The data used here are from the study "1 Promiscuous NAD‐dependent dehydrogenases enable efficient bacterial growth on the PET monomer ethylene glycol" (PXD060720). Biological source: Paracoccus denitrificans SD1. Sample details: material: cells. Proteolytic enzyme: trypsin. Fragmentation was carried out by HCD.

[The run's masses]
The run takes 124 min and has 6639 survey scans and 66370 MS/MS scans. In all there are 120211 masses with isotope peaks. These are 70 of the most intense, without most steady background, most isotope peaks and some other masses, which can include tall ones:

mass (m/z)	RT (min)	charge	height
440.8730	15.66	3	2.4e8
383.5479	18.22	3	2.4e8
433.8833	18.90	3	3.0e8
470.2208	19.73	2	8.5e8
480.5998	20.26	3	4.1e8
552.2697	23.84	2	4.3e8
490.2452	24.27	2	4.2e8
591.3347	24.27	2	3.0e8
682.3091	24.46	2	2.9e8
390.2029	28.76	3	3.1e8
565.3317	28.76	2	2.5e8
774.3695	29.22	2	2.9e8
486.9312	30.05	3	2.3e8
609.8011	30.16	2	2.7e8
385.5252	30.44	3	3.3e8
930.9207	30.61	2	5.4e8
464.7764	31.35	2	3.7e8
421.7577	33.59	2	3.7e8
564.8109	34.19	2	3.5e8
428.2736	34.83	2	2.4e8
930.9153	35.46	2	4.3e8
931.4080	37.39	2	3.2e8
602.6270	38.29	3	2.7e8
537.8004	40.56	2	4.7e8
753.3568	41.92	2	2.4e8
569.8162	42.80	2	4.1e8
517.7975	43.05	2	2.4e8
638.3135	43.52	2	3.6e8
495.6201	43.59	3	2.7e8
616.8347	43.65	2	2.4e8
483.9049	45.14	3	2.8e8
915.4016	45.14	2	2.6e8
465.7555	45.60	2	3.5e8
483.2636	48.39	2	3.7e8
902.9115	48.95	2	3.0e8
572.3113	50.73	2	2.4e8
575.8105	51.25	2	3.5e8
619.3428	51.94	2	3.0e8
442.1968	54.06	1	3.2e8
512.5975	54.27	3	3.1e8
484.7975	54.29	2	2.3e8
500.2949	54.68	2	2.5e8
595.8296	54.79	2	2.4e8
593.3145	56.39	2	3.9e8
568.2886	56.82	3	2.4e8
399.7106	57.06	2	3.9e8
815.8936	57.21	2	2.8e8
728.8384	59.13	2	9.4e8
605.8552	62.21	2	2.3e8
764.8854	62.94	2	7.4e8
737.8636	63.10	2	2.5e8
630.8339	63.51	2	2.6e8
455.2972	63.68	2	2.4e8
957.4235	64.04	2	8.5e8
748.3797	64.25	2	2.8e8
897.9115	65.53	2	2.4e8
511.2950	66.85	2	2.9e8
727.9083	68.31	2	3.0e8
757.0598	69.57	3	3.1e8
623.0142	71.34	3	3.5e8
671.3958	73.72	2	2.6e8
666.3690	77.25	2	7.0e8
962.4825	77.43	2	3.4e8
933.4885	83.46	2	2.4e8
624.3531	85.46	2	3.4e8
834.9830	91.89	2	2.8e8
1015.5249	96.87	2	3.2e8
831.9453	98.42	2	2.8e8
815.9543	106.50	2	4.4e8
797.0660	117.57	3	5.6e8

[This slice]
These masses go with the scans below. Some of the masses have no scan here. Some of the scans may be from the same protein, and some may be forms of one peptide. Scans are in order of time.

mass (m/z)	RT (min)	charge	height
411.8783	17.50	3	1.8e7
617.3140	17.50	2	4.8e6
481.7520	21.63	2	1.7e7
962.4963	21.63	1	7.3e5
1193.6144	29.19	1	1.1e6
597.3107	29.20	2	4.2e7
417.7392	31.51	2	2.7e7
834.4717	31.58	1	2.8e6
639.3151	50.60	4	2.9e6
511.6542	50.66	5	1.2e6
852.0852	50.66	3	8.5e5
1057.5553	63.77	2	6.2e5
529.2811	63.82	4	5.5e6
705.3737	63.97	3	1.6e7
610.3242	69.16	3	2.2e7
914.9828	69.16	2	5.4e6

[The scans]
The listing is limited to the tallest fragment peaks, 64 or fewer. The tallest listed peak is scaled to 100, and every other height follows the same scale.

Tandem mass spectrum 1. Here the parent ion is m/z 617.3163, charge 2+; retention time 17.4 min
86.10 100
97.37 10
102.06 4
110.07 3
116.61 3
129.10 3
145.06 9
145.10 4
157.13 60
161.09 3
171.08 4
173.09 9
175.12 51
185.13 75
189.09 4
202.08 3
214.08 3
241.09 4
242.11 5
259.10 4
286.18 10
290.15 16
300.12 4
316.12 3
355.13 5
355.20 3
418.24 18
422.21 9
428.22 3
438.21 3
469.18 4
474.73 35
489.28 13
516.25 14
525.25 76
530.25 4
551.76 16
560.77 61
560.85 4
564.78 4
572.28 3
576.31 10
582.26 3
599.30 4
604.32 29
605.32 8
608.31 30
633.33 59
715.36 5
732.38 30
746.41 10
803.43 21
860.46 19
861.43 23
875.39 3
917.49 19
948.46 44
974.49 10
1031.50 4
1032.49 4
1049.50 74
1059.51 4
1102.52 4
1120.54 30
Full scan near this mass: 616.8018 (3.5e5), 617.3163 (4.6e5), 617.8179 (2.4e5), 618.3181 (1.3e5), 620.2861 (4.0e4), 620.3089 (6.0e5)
What each peak is: y1 (175.12), y2 (290.15), y3 (418.24), y4 (604.32), y5 (732.38), y6 (861.43), y7 (948.46), y7^2+ (474.73), y8 (1049.50), y8^2+ (525.25), y9 (1120.54), y9^2+ (560.77), b2 (185.13), b3 (286.18), b9 (1059.51), y5-NH3 (715.36), y6-H2O^2+ (422.21), y8-H2O^2+ (516.25), y9-H2O^2+ (551.76), b4-H2O (355.20), a2 (157.13), precursor-H2O^2+ (608.31), int. AT-CO (145.10), int. TS-CO (161.09), int. TS-H2O (171.08), int. AT (173.09), int. TS (189.09), immonium L/I (86.10), immonium E (102.06)
Hits:
1. IATSEQWKDR - 0.99

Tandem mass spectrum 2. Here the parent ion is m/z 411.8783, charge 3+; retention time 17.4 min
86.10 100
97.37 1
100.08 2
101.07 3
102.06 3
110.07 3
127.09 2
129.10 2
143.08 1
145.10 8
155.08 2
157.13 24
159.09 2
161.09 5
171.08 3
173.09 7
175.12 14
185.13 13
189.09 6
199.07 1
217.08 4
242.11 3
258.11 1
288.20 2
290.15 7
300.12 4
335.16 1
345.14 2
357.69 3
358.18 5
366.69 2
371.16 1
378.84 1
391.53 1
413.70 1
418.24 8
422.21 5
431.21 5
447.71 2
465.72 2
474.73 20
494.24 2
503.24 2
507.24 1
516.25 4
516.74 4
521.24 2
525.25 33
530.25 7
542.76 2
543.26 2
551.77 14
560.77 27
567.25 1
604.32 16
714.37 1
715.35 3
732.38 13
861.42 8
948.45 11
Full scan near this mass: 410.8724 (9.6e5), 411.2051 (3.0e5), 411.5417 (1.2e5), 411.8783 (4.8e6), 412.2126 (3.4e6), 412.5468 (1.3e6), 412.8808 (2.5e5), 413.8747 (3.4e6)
The same neutral mass as scan 1, at another charge and at about the same time. Recurring here: scan 1's y3, y4, y5, y6, y7, y7^2+, y8^2+ and y9^2+.
What each peak is: y1 (175.12), y2 (290.15), y3 (418.24), y4 (604.32), y5 (732.38), y5^2+ (366.69), y6 (861.42), y6^2+ (431.21), y7 (948.45), y7^2+ (474.73), y8^2+ (525.25), y9^2+ (560.77), b2 (185.13), y5-H2O (714.37), y5-NH3 (715.35), y5-H2O^2+ (357.69), y5-NH3^2+ (358.18), y6-H2O^2+ (422.21), y7-H2O^2+ (465.72), y8-H2O^2+ (516.25), y8-NH3^2+ (516.74), y9-H2O^2+ (551.77), a2 (157.13), int. AT-CO (145.10), int. AT-H2O (155.08), int. TS-CO (161.09), int. TS-H2O (171.08), int. AT (173.09), int. TS (189.09), int. SE-H2O (199.07), int. SE (217.08), int. EQ (258.11), int. SEQ (345.14), immonium L/I (86.10), immonium Q (101.07), immonium E (102.06), immonium W (159.09)
Hits:
1. IATSEQWKDR - 0.99

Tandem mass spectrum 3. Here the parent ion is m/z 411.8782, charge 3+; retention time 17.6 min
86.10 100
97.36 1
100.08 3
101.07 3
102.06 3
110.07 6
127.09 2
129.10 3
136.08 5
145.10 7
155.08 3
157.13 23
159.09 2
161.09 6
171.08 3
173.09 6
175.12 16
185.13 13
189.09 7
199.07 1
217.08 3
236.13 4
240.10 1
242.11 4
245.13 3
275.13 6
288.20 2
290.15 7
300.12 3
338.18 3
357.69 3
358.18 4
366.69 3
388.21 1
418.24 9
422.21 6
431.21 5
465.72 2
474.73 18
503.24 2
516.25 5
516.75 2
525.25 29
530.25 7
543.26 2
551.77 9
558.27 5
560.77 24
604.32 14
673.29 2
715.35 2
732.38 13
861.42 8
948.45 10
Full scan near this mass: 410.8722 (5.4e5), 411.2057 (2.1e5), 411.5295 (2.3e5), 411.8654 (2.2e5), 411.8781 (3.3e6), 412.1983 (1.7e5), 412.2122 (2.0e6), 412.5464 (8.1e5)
The same precursor as scan 2 and at about the same time. The peaks in common include scan 2's y5, y5^2+, y6, y6^2+, y7, y7^2+, y8^2+ and y9^2+.
What each peak is: y1 (175.12), y2 (290.15), y3 (418.24), y4 (604.32), y5 (732.38), y5^2+ (366.69), y6 (861.42), y6^2+ (431.21), y7 (948.45), y7^2+ (474.73), y8^2+ (525.25), y9^2+ (560.77), b2 (185.13), y5-NH3 (715.35), y5-H2O^2+ (357.69), y5-NH3^2+ (358.18), y6-H2O^2+ (422.21), y7-H2O^2+ (465.72), y8-H2O^2+ (516.25), y8-NH3^2+ (516.75), y9-H2O^2+ (551.77), a2 (157.13), int. AT-CO (145.10), int. AT-H2O (155.08), int. TS-CO (161.09), int. TS-H2O (171.08), int. AT (173.09), int. TS (189.09), int. SE-H2O (199.07), int. SE (217.08), int. QWKD (558.27), immonium L/I (86.10), immonium Q (101.07), immonium E (102.06), immonium W (159.09)
Hits:
1. IATSEQWKDR - 0.99

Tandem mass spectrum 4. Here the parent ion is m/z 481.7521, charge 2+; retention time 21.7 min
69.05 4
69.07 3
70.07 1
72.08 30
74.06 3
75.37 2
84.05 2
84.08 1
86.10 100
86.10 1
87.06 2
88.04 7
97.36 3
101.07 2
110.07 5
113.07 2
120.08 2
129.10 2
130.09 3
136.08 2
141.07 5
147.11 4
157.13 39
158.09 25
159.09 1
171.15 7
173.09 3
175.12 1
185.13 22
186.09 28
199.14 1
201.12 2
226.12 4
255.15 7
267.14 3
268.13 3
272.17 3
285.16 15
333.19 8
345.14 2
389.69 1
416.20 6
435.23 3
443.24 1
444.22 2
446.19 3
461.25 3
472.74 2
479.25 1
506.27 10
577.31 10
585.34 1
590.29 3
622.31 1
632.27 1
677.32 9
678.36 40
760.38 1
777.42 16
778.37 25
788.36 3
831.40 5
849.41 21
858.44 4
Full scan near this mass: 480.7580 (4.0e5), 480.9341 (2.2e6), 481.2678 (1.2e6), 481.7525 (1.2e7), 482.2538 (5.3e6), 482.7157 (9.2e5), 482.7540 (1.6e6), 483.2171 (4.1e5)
Relative to scan 3, the neutral mass is about 271.12 Da lighter. Recurring here: scan 3's b2. Moved by the same mass: scan 3's y3 to 147.11 (y1 here), y4 to 333.19 (y2 here), y5 to 461.25 (y3 here), y6 to 590.29 (y4 here), y7 to 677.32 (y5 here).
What each peak is: y1 (147.11), y2 (333.19), y3 (461.25), y4 (590.29), y5 (677.32), y6 (778.37), y6^2+ (389.69), y7 (849.41), b2 (185.13), y1-H2O (129.10), y1-NH3 (130.09), y3-H2O (443.24), y3-NH3 (444.22), y7-H2O (831.40), y7-H2O^2+ (416.20), a2 (157.13), precursor-H2O^2+ (472.74), int. AT (173.09), int. SEQ (345.14), int. TSEQ (446.19), immonium T (74.06), immonium E-H2O (84.05), immonium K-NH3 (84.08), immonium L/I (86.10), immonium Q (101.07), immonium W (159.09)
Hits:
1. IATSEQWK - 0.99

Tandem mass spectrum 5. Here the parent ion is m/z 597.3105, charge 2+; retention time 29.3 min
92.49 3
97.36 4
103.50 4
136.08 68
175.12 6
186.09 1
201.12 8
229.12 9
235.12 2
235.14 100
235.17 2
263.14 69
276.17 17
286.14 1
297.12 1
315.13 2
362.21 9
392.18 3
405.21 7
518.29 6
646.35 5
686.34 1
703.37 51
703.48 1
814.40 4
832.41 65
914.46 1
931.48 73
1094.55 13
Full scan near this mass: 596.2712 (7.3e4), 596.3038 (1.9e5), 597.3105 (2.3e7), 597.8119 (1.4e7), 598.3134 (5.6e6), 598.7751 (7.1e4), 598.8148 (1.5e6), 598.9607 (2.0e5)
What each peak is: y1 (175.12), y2 (276.17), y3 (405.21), y4 (518.29), y5 (646.35), y6 (703.37), y7 (832.41), y8 (931.48), y9 (1094.55), b2 (263.14), b3 (362.21), y6-NH3 (686.34), y7-H2O (814.40), y8-NH3 (914.46), a2 (235.14), int. GQ (186.09), int. VE-CO (201.12), int. VE (229.12), int. VEG (286.14), int. EGQ-H2O (297.12), int. EGQ (315.13), int. YVE (392.18), immonium Y (136.08)
Hits:
1. VYVEGQLETR - 0.99

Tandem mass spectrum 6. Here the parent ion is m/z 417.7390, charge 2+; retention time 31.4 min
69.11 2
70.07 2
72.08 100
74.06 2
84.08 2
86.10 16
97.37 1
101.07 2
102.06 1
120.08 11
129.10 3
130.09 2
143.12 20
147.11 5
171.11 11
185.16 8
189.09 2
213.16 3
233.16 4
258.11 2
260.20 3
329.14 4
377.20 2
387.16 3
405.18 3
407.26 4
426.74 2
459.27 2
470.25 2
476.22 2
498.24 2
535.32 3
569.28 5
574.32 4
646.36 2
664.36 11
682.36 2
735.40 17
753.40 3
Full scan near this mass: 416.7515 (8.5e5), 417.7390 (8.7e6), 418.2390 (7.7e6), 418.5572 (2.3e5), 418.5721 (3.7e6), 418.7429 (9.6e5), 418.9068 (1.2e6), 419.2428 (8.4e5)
What each peak is: y1 (147.11), y2 (260.20), y3 (407.26), y4 (535.32), y5 (664.36), y6 (735.40), b2 (171.11), y1-H2O (129.10), y1-NH3 (130.09), y5-H2O (646.36), a2 (143.12), int. EQ (258.11), int. AEQ (329.14), int. EQF-H2O (387.16), int. EQF (405.18), int. AEQF (476.22), immonium V (72.08), immonium K-NH3 (84.08), immonium L/I (86.10), immonium Q (101.07), immonium E (102.06), immonium F (120.08)
Hits:
1. VAEQFLK - 0.99
Looks chimeric with: VLTSVALAHEGR (3+), giving b2 (213.16), y4 (498.24), y5 (569.28), y6 (682.36), y7 (753.40)

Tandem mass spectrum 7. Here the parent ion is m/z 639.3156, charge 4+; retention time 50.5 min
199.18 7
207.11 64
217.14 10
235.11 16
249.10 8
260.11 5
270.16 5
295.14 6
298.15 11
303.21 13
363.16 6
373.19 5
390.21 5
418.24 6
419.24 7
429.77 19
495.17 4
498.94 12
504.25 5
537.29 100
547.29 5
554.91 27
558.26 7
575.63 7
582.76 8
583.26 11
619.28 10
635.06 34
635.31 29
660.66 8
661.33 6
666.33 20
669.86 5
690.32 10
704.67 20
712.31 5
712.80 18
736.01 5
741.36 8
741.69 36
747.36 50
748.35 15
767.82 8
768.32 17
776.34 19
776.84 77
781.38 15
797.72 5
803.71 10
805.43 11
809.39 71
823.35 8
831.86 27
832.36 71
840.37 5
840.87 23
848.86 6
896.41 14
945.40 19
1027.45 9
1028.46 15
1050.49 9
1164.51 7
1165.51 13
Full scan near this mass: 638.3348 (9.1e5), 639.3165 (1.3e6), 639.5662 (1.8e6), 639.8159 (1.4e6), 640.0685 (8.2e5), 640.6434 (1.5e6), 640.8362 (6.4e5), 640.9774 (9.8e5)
What each peak is: y3 (419.24), y7^2+ (429.77), y11^2+ (669.86), y12^3+ (498.94), y13^2+ (805.43), y13^3+ (537.29), y14^3+ (575.63), y17^3+ (666.33), y18^3+ (704.67), y19^3+ (747.36), y20^3+ (809.39), b8 (945.40), b14^2+ (848.86), b2-NH3 (298.15), precursor-NH3^4+ (635.06), precursor-NH3^4+ 13C (635.31)
Hits:
1. KWQDQSGN[+0.9840]DRYSTEVALRPFR - 0.98

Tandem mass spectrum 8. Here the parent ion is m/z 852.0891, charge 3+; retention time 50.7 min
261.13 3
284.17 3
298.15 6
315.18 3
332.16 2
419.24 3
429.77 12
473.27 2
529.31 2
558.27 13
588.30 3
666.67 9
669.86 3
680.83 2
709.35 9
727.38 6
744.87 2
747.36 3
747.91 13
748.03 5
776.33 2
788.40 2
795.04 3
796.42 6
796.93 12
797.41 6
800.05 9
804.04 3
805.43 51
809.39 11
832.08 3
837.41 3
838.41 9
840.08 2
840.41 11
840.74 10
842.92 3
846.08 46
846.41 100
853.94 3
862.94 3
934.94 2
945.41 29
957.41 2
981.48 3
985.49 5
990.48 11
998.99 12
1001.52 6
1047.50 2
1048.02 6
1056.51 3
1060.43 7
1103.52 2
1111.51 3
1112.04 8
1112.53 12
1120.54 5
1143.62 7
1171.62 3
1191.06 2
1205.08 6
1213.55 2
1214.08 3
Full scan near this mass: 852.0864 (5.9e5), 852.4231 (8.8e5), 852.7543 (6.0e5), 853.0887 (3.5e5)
Same neutral mass as scan 7, at another charge and at about the same time. Shared peaks include scan 7's b8, y3, y7^2+, y11^2+, y13^2+, y19^3+ and y20^3+.
What each peak is: y3 (419.24), y7^2+ (429.77), y11^2+ (669.86), y12^2+ (747.91), y13^2+ (805.43), y14^2+ (862.94), y17^2+ (998.99), y18^2+ (1056.51), y19^2+ (1120.54), y19^3+ (747.36), y20^3+ (809.39), b2 (315.18), b4 (558.27), b8 (945.41), b9 (1060.43), y13-H2O^2+ (796.42), y14-H2O^2+ (853.94), y17-NH3^2+ (990.48), y18-H2O^2+ (1047.50), y20-NH3^2+ (1205.08), b2-NH3 (298.15), precursor-H2O^3+ (846.08), precursor-NH3^3+ (846.41)
Hits:
1. KWQDQSGN[+0.9840]DRYSTEVALRPFR - 0.90

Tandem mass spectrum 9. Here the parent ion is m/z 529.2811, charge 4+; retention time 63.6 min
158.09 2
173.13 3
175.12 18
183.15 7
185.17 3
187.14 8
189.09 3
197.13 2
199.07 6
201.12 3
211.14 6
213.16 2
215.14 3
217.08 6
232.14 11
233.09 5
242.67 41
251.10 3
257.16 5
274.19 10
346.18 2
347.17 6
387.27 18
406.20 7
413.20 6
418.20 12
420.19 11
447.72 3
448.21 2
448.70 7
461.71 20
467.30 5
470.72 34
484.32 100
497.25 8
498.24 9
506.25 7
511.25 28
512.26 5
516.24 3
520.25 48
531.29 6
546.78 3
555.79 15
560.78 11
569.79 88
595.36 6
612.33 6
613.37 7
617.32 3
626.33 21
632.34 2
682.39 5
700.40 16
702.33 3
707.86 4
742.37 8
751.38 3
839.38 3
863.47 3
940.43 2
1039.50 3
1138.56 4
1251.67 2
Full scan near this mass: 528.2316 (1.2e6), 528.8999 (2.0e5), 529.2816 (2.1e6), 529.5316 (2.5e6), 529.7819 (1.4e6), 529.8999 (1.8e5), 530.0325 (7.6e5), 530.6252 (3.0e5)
What each peak is: y1 (175.12), y2 (274.19), y3 (387.27), y4 (484.32), y4^2+ (242.67), y5 (613.37), y6 (700.40), y7 (863.47), b4 (516.24), b5 (702.33), b6 (839.38), b6^2+ (420.19), b7 (940.43), b7^2+ (470.72), b8 (1039.50), b8^2+ (520.25), b9 (1138.56), b9^2+ (569.79), b10^2+ (626.33), b11^2+ (707.86), b12^2+ (751.38), y1-NH3 (158.09), y2-NH3 (257.16), y4-NH3 (467.30), y5-H2O (595.36), y6-H2O (682.39), b7-H2O^2+ (461.71), b8-H2O^2+ (511.25), b9-H2O^2+ (560.78), b10-H2O^2+ (617.32), b12-H2O^2+ (742.37), int. TV-CO (173.13), int. PL-CO (183.15), int. VI-CO (185.17), int. SE-CO (189.09), int. SE-H2O (199.07), int. TV (201.12), int. PL (211.14), int. VI (213.16), int. SE (217.08), int. YS-H2O (233.09), int. YS (251.10)
Hits:
1. ERTEWHTVVIYSEPLVR - 0.99

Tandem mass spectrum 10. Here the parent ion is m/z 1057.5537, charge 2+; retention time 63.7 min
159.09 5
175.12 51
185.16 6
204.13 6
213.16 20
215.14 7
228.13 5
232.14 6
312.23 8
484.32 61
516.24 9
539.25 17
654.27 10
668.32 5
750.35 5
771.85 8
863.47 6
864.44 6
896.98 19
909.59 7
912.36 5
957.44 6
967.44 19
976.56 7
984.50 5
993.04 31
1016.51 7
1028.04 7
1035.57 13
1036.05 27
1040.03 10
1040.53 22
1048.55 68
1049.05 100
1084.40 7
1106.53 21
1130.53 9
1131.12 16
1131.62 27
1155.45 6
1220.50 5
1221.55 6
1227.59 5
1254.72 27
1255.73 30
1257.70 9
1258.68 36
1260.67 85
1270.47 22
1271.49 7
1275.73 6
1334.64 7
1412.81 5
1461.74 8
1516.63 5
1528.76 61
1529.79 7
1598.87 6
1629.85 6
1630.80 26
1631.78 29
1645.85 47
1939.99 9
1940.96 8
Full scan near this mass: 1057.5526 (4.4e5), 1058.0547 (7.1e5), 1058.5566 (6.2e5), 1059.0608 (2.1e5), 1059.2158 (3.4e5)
Same neutral mass as scan 9, in a different charge state and at about the same time. Shared peaks include scan 9's b4, y1, y4 and y7.
What each peak is: y1 (175.12), y4 (484.32), y7 (863.47), y8 (976.56), y11 (1275.73), y12 (1412.81), y13 (1598.87), y16^2+ (993.04), b4 (516.24), b13 (1630.80), b16 (1939.99), y11-H2O (1257.70), y11-NH3 (1258.68), y16-NH3^2+ (984.50), precursor-H2O^2+ (1048.55), precursor-NH3^2+ (1049.05), int. VVI (312.23), immonium W (159.09)
Hits:
1. ERTEWHTVVIYSEPLVR - 0.99

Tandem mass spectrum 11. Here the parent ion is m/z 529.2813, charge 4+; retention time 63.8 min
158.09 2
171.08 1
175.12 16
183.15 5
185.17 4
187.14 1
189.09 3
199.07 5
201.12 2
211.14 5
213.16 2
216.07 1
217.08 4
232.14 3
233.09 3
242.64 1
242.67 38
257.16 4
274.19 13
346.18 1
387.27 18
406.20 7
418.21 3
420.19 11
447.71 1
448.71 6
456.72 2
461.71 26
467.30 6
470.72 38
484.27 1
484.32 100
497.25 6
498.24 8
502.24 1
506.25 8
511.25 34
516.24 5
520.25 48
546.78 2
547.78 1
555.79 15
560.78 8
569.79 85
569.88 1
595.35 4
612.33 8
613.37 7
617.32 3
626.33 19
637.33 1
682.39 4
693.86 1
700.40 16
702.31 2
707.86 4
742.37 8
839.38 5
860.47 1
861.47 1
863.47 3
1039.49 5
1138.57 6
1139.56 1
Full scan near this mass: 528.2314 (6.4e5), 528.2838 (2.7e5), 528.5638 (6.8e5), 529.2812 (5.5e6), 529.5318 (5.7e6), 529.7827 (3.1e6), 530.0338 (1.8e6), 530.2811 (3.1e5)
Same precursor as scan 9 and at about the same time. The peaks in common include that scan's y1, y2, y3, y4, y4^2+, y5, y6 and y7.
What each peak is: y1 (175.12), y2 (274.19), y3 (387.27), y4 (484.32), y4^2+ (242.67), y5 (613.37), y6 (700.40), y7 (863.47), b4 (516.24), b5 (702.31), b6 (839.38), b6^2+ (420.19), b7^2+ (470.72), b8 (1039.49), b8^2+ (520.25), b9^2+ (569.79), b10^2+ (626.33), b11^2+ (707.86), y1-NH3 (158.09), y2-NH3 (257.16), y4-NH3 (467.30), y5-H2O (595.35), y6-H2O (682.39), b7-H2O^2+ (461.71), b8-H2O^2+ (511.25), b9-H2O^2+ (560.78), b10-H2O^2+ (617.32), b12-H2O^2+ (742.37), int. PL-CO (183.15), int. VI-CO (185.17), int. SE-CO (189.09), int. SE-H2O (199.07), int. TV (201.12), int. PL (211.14), int. VI (213.16), int. SE (217.08)
Hits:
1. ERTEWHTVVIYSEPLVR - 0.99

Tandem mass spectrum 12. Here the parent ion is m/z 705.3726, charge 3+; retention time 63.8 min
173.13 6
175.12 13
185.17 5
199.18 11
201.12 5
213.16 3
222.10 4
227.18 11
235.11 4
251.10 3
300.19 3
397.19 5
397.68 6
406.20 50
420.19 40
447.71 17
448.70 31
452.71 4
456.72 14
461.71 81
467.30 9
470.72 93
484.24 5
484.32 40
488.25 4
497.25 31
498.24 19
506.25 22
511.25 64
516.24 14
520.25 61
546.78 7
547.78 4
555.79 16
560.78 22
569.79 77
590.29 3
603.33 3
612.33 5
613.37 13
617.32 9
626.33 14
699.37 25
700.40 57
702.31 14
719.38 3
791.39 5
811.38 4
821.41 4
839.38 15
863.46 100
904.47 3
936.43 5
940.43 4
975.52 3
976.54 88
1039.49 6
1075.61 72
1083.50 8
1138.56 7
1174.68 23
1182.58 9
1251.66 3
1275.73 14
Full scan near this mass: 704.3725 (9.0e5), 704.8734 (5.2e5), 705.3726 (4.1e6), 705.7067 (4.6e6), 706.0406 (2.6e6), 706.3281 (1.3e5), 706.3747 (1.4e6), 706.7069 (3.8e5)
The same neutral mass as scan 11, in a different charge state and at about the same time. Recurring here: that scan's b8^2+, b9^2+, b10^2+, y1, y4, y5, y6 and y7.
What each peak is: y1 (175.12), y4 (484.32), y5 (613.37), y6 (700.40), y7 (863.46), y8 (976.54), y9 (1075.61), y10 (1174.68), y11 (1275.73), b4 (516.24), b6 (839.38), b6^2+ (420.19), b7 (940.43), b7^2+ (470.72), b8 (1039.49), b8^2+ (520.25), b9 (1138.56), b9^2+ (569.79), b10 (1251.66), b10^2+ (626.33), y4-NH3 (467.30), b7-H2O^2+ (461.71), b8-H2O^2+ (511.25), b9-H2O^2+ (560.78), b10-H2O^2+ (617.32), a4 (488.25), precursor-H2O^3+ (699.37), int. TV-CO (173.13), int. VI-CO (185.17), int. TV (201.12), int. VI (213.16), int. YS (251.10), int. TVV (300.19)
Hits:
1. ERTEWHTVVIYSEPLVR - 0.99

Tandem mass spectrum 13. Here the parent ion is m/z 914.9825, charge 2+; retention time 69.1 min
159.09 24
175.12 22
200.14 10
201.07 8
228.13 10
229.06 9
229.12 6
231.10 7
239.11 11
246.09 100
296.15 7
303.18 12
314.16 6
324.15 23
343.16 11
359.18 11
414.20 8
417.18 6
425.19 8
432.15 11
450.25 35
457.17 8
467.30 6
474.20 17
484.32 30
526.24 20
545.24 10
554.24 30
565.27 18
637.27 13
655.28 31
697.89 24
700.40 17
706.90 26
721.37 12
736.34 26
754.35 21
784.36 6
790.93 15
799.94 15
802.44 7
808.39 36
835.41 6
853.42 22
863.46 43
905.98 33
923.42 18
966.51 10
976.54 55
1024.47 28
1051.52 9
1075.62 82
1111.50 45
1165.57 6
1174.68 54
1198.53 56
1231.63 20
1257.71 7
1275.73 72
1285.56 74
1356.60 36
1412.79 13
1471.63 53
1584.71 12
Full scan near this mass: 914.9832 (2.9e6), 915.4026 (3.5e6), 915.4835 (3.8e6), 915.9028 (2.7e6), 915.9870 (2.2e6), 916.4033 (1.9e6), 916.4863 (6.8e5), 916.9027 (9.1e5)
Against scan 10, this peptide measures about 285.14 Da lighter. Recurring here: scan 10's y1, y4, y7, y8, y11 and y12. Shifted by that mass: scan 10's b4 to 231.10 (b2 here).
What each peak is: y1 (175.12), y4 (484.32), y6 (700.40), y7 (863.46), y8 (976.54), y9 (1075.62), y10 (1174.68), y11 (1275.73), y12 (1412.79), y12^2+ (706.90), y13^2+ (799.94), b2 (231.10), b3 (417.18), b4 (554.24), b5 (655.28), b6 (754.35), b7 (853.42), b8 (966.51), y4-NH3 (467.30), y11-H2O (1257.71), y12-H2O^2+ (697.89), y13-H2O^2+ (790.93), b5-H2O (637.27), b6-H2O (736.34), b7-H2O (835.41), a4 (526.24), precursor-H2O^2+ (905.98), int. HT (239.11), int. WH-CO (296.15), int. WH (324.15), int. WHT (425.19), immonium W (159.09)
Hits:
1. TEWHTVVIYSEPLVR - 0.99
Looks chimeric with: MNIDASSSTDSGVDFGAR (2+), giving b2 (246.09), y3 (303.18), b3 (359.18), y4 (450.25), b4 (474.20), b5 (545.24), y5 (565.27), y7 (721.37), y8 (808.39), y9 (923.42), y10 (1024.47), y11 (1111.50), y12 (1198.53), y13 (1285.56), y14 (1356.60), y15 (1471.63), y16 (1584.71)

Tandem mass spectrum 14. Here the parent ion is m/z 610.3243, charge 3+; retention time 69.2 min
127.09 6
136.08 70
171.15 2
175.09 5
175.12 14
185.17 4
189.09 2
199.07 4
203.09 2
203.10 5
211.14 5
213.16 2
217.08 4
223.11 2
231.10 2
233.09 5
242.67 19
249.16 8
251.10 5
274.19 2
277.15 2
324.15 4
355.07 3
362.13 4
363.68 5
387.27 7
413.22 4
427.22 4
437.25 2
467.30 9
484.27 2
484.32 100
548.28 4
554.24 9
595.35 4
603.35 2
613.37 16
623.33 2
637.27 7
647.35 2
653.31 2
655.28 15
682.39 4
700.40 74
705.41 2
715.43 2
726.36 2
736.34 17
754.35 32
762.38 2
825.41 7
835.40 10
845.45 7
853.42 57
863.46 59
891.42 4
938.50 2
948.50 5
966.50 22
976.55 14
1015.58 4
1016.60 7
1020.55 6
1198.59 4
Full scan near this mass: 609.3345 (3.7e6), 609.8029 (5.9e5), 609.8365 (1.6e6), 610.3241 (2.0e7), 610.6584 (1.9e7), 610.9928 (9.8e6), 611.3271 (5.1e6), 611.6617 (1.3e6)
Same neutral mass as scan 13, in a different charge state and at about the same time. The peaks in common include scan 13's b6, b7, b8, y1, y4, y6, y7 and y8.
What each peak is: y1 (175.12), y2 (274.19), y3 (387.27), y4 (484.32), y4^2+ (242.67), y5 (613.37), y6 (700.40), y7 (863.46), y8 (976.55), b2 (231.10), b4 (554.24), b5 (655.28), b6 (754.35), b7 (853.42), b7^2+ (427.22), b8 (966.50), y4-NH3 (467.30), y5-H2O (595.35), y6-H2O (682.39), y7-H2O (845.45), b5-H2O (637.27), b6-H2O (736.34), b7-H2O (835.40), b8-H2O (948.50), b10-H2O (1198.59), a2 (203.10), a6 (726.36), int. VI-CO (185.17), int. SE-CO (189.09), int. SE-H2O (199.07), int. PL (211.14), int. VI (213.16), int. SE (217.08), int. YS-CO (223.11), int. YS-H2O (233.09), int. IY-CO (249.16), int. YS (251.10), int. IY (277.15), int. WH (324.15), int. HTVV (437.25), immonium Y (136.08)
Hits:
1. TEWHTVVIYSEPLVR - 0.99

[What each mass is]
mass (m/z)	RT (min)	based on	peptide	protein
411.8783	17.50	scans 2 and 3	IATSEQWKDR	Single-stranded DNA-binding protein (A1B8M8)
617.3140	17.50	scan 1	IATSEQWKDR	Single-stranded DNA-binding protein (A1B8M8)
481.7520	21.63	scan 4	IATSEQWK	Single-stranded DNA-binding protein (A1B8M8)
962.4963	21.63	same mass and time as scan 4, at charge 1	IATSEQWK	Single-stranded DNA-binding protein (A1B8M8)
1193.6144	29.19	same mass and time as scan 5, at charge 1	VYVEGQLETR	Single-stranded DNA-binding protein (A1B8M8)
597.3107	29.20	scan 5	VYVEGQLETR	Single-stranded DNA-binding protein (A1B8M8)
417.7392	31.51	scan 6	VAEQFLK	Single-stranded DNA-binding protein (A1B8M8)
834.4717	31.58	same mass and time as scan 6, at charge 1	VAEQFLK	Single-stranded DNA-binding protein (A1B8M8)
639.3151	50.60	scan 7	KWQDQSGN[+0.9840]DRYSTEVALRPFR	Single-stranded DNA-binding protein (A1B8M8)
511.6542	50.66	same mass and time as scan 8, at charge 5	KWQDQSGN[+0.9840]DRYSTEVALRPFR	Single-stranded DNA-binding protein (A1B8M8)
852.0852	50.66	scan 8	KWQDQSGN[+0.9840]DRYSTEVALRPFR	Single-stranded DNA-binding protein (A1B8M8)
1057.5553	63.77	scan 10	ERTEWHTVVIYSEPLVR	Single-stranded DNA-binding protein (A1B8M8)
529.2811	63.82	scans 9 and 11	ERTEWHTVVIYSEPLVR	Single-stranded DNA-binding protein (A1B8M8)
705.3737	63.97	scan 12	ERTEWHTVVIYSEPLVR	Single-stranded DNA-binding protein (A1B8M8)
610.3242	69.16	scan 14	TEWHTVVIYSEPLVR	Single-stranded DNA-binding protein (A1B8M8)
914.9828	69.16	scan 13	TEWHTVVIYSEPLVR	Single-stranded DNA-binding protein (A1B8M8)

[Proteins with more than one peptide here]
- Scans 1, 2, 3, 4, 5, 6, 7, 8, 9, 10, 11, 12, 13 and 14: 7 peptides of Single-stranded DNA-binding protein (Pden_3806, A1B8M8). These scans cover residues 34-43, 50-73 and 78-108 of its 170 residues.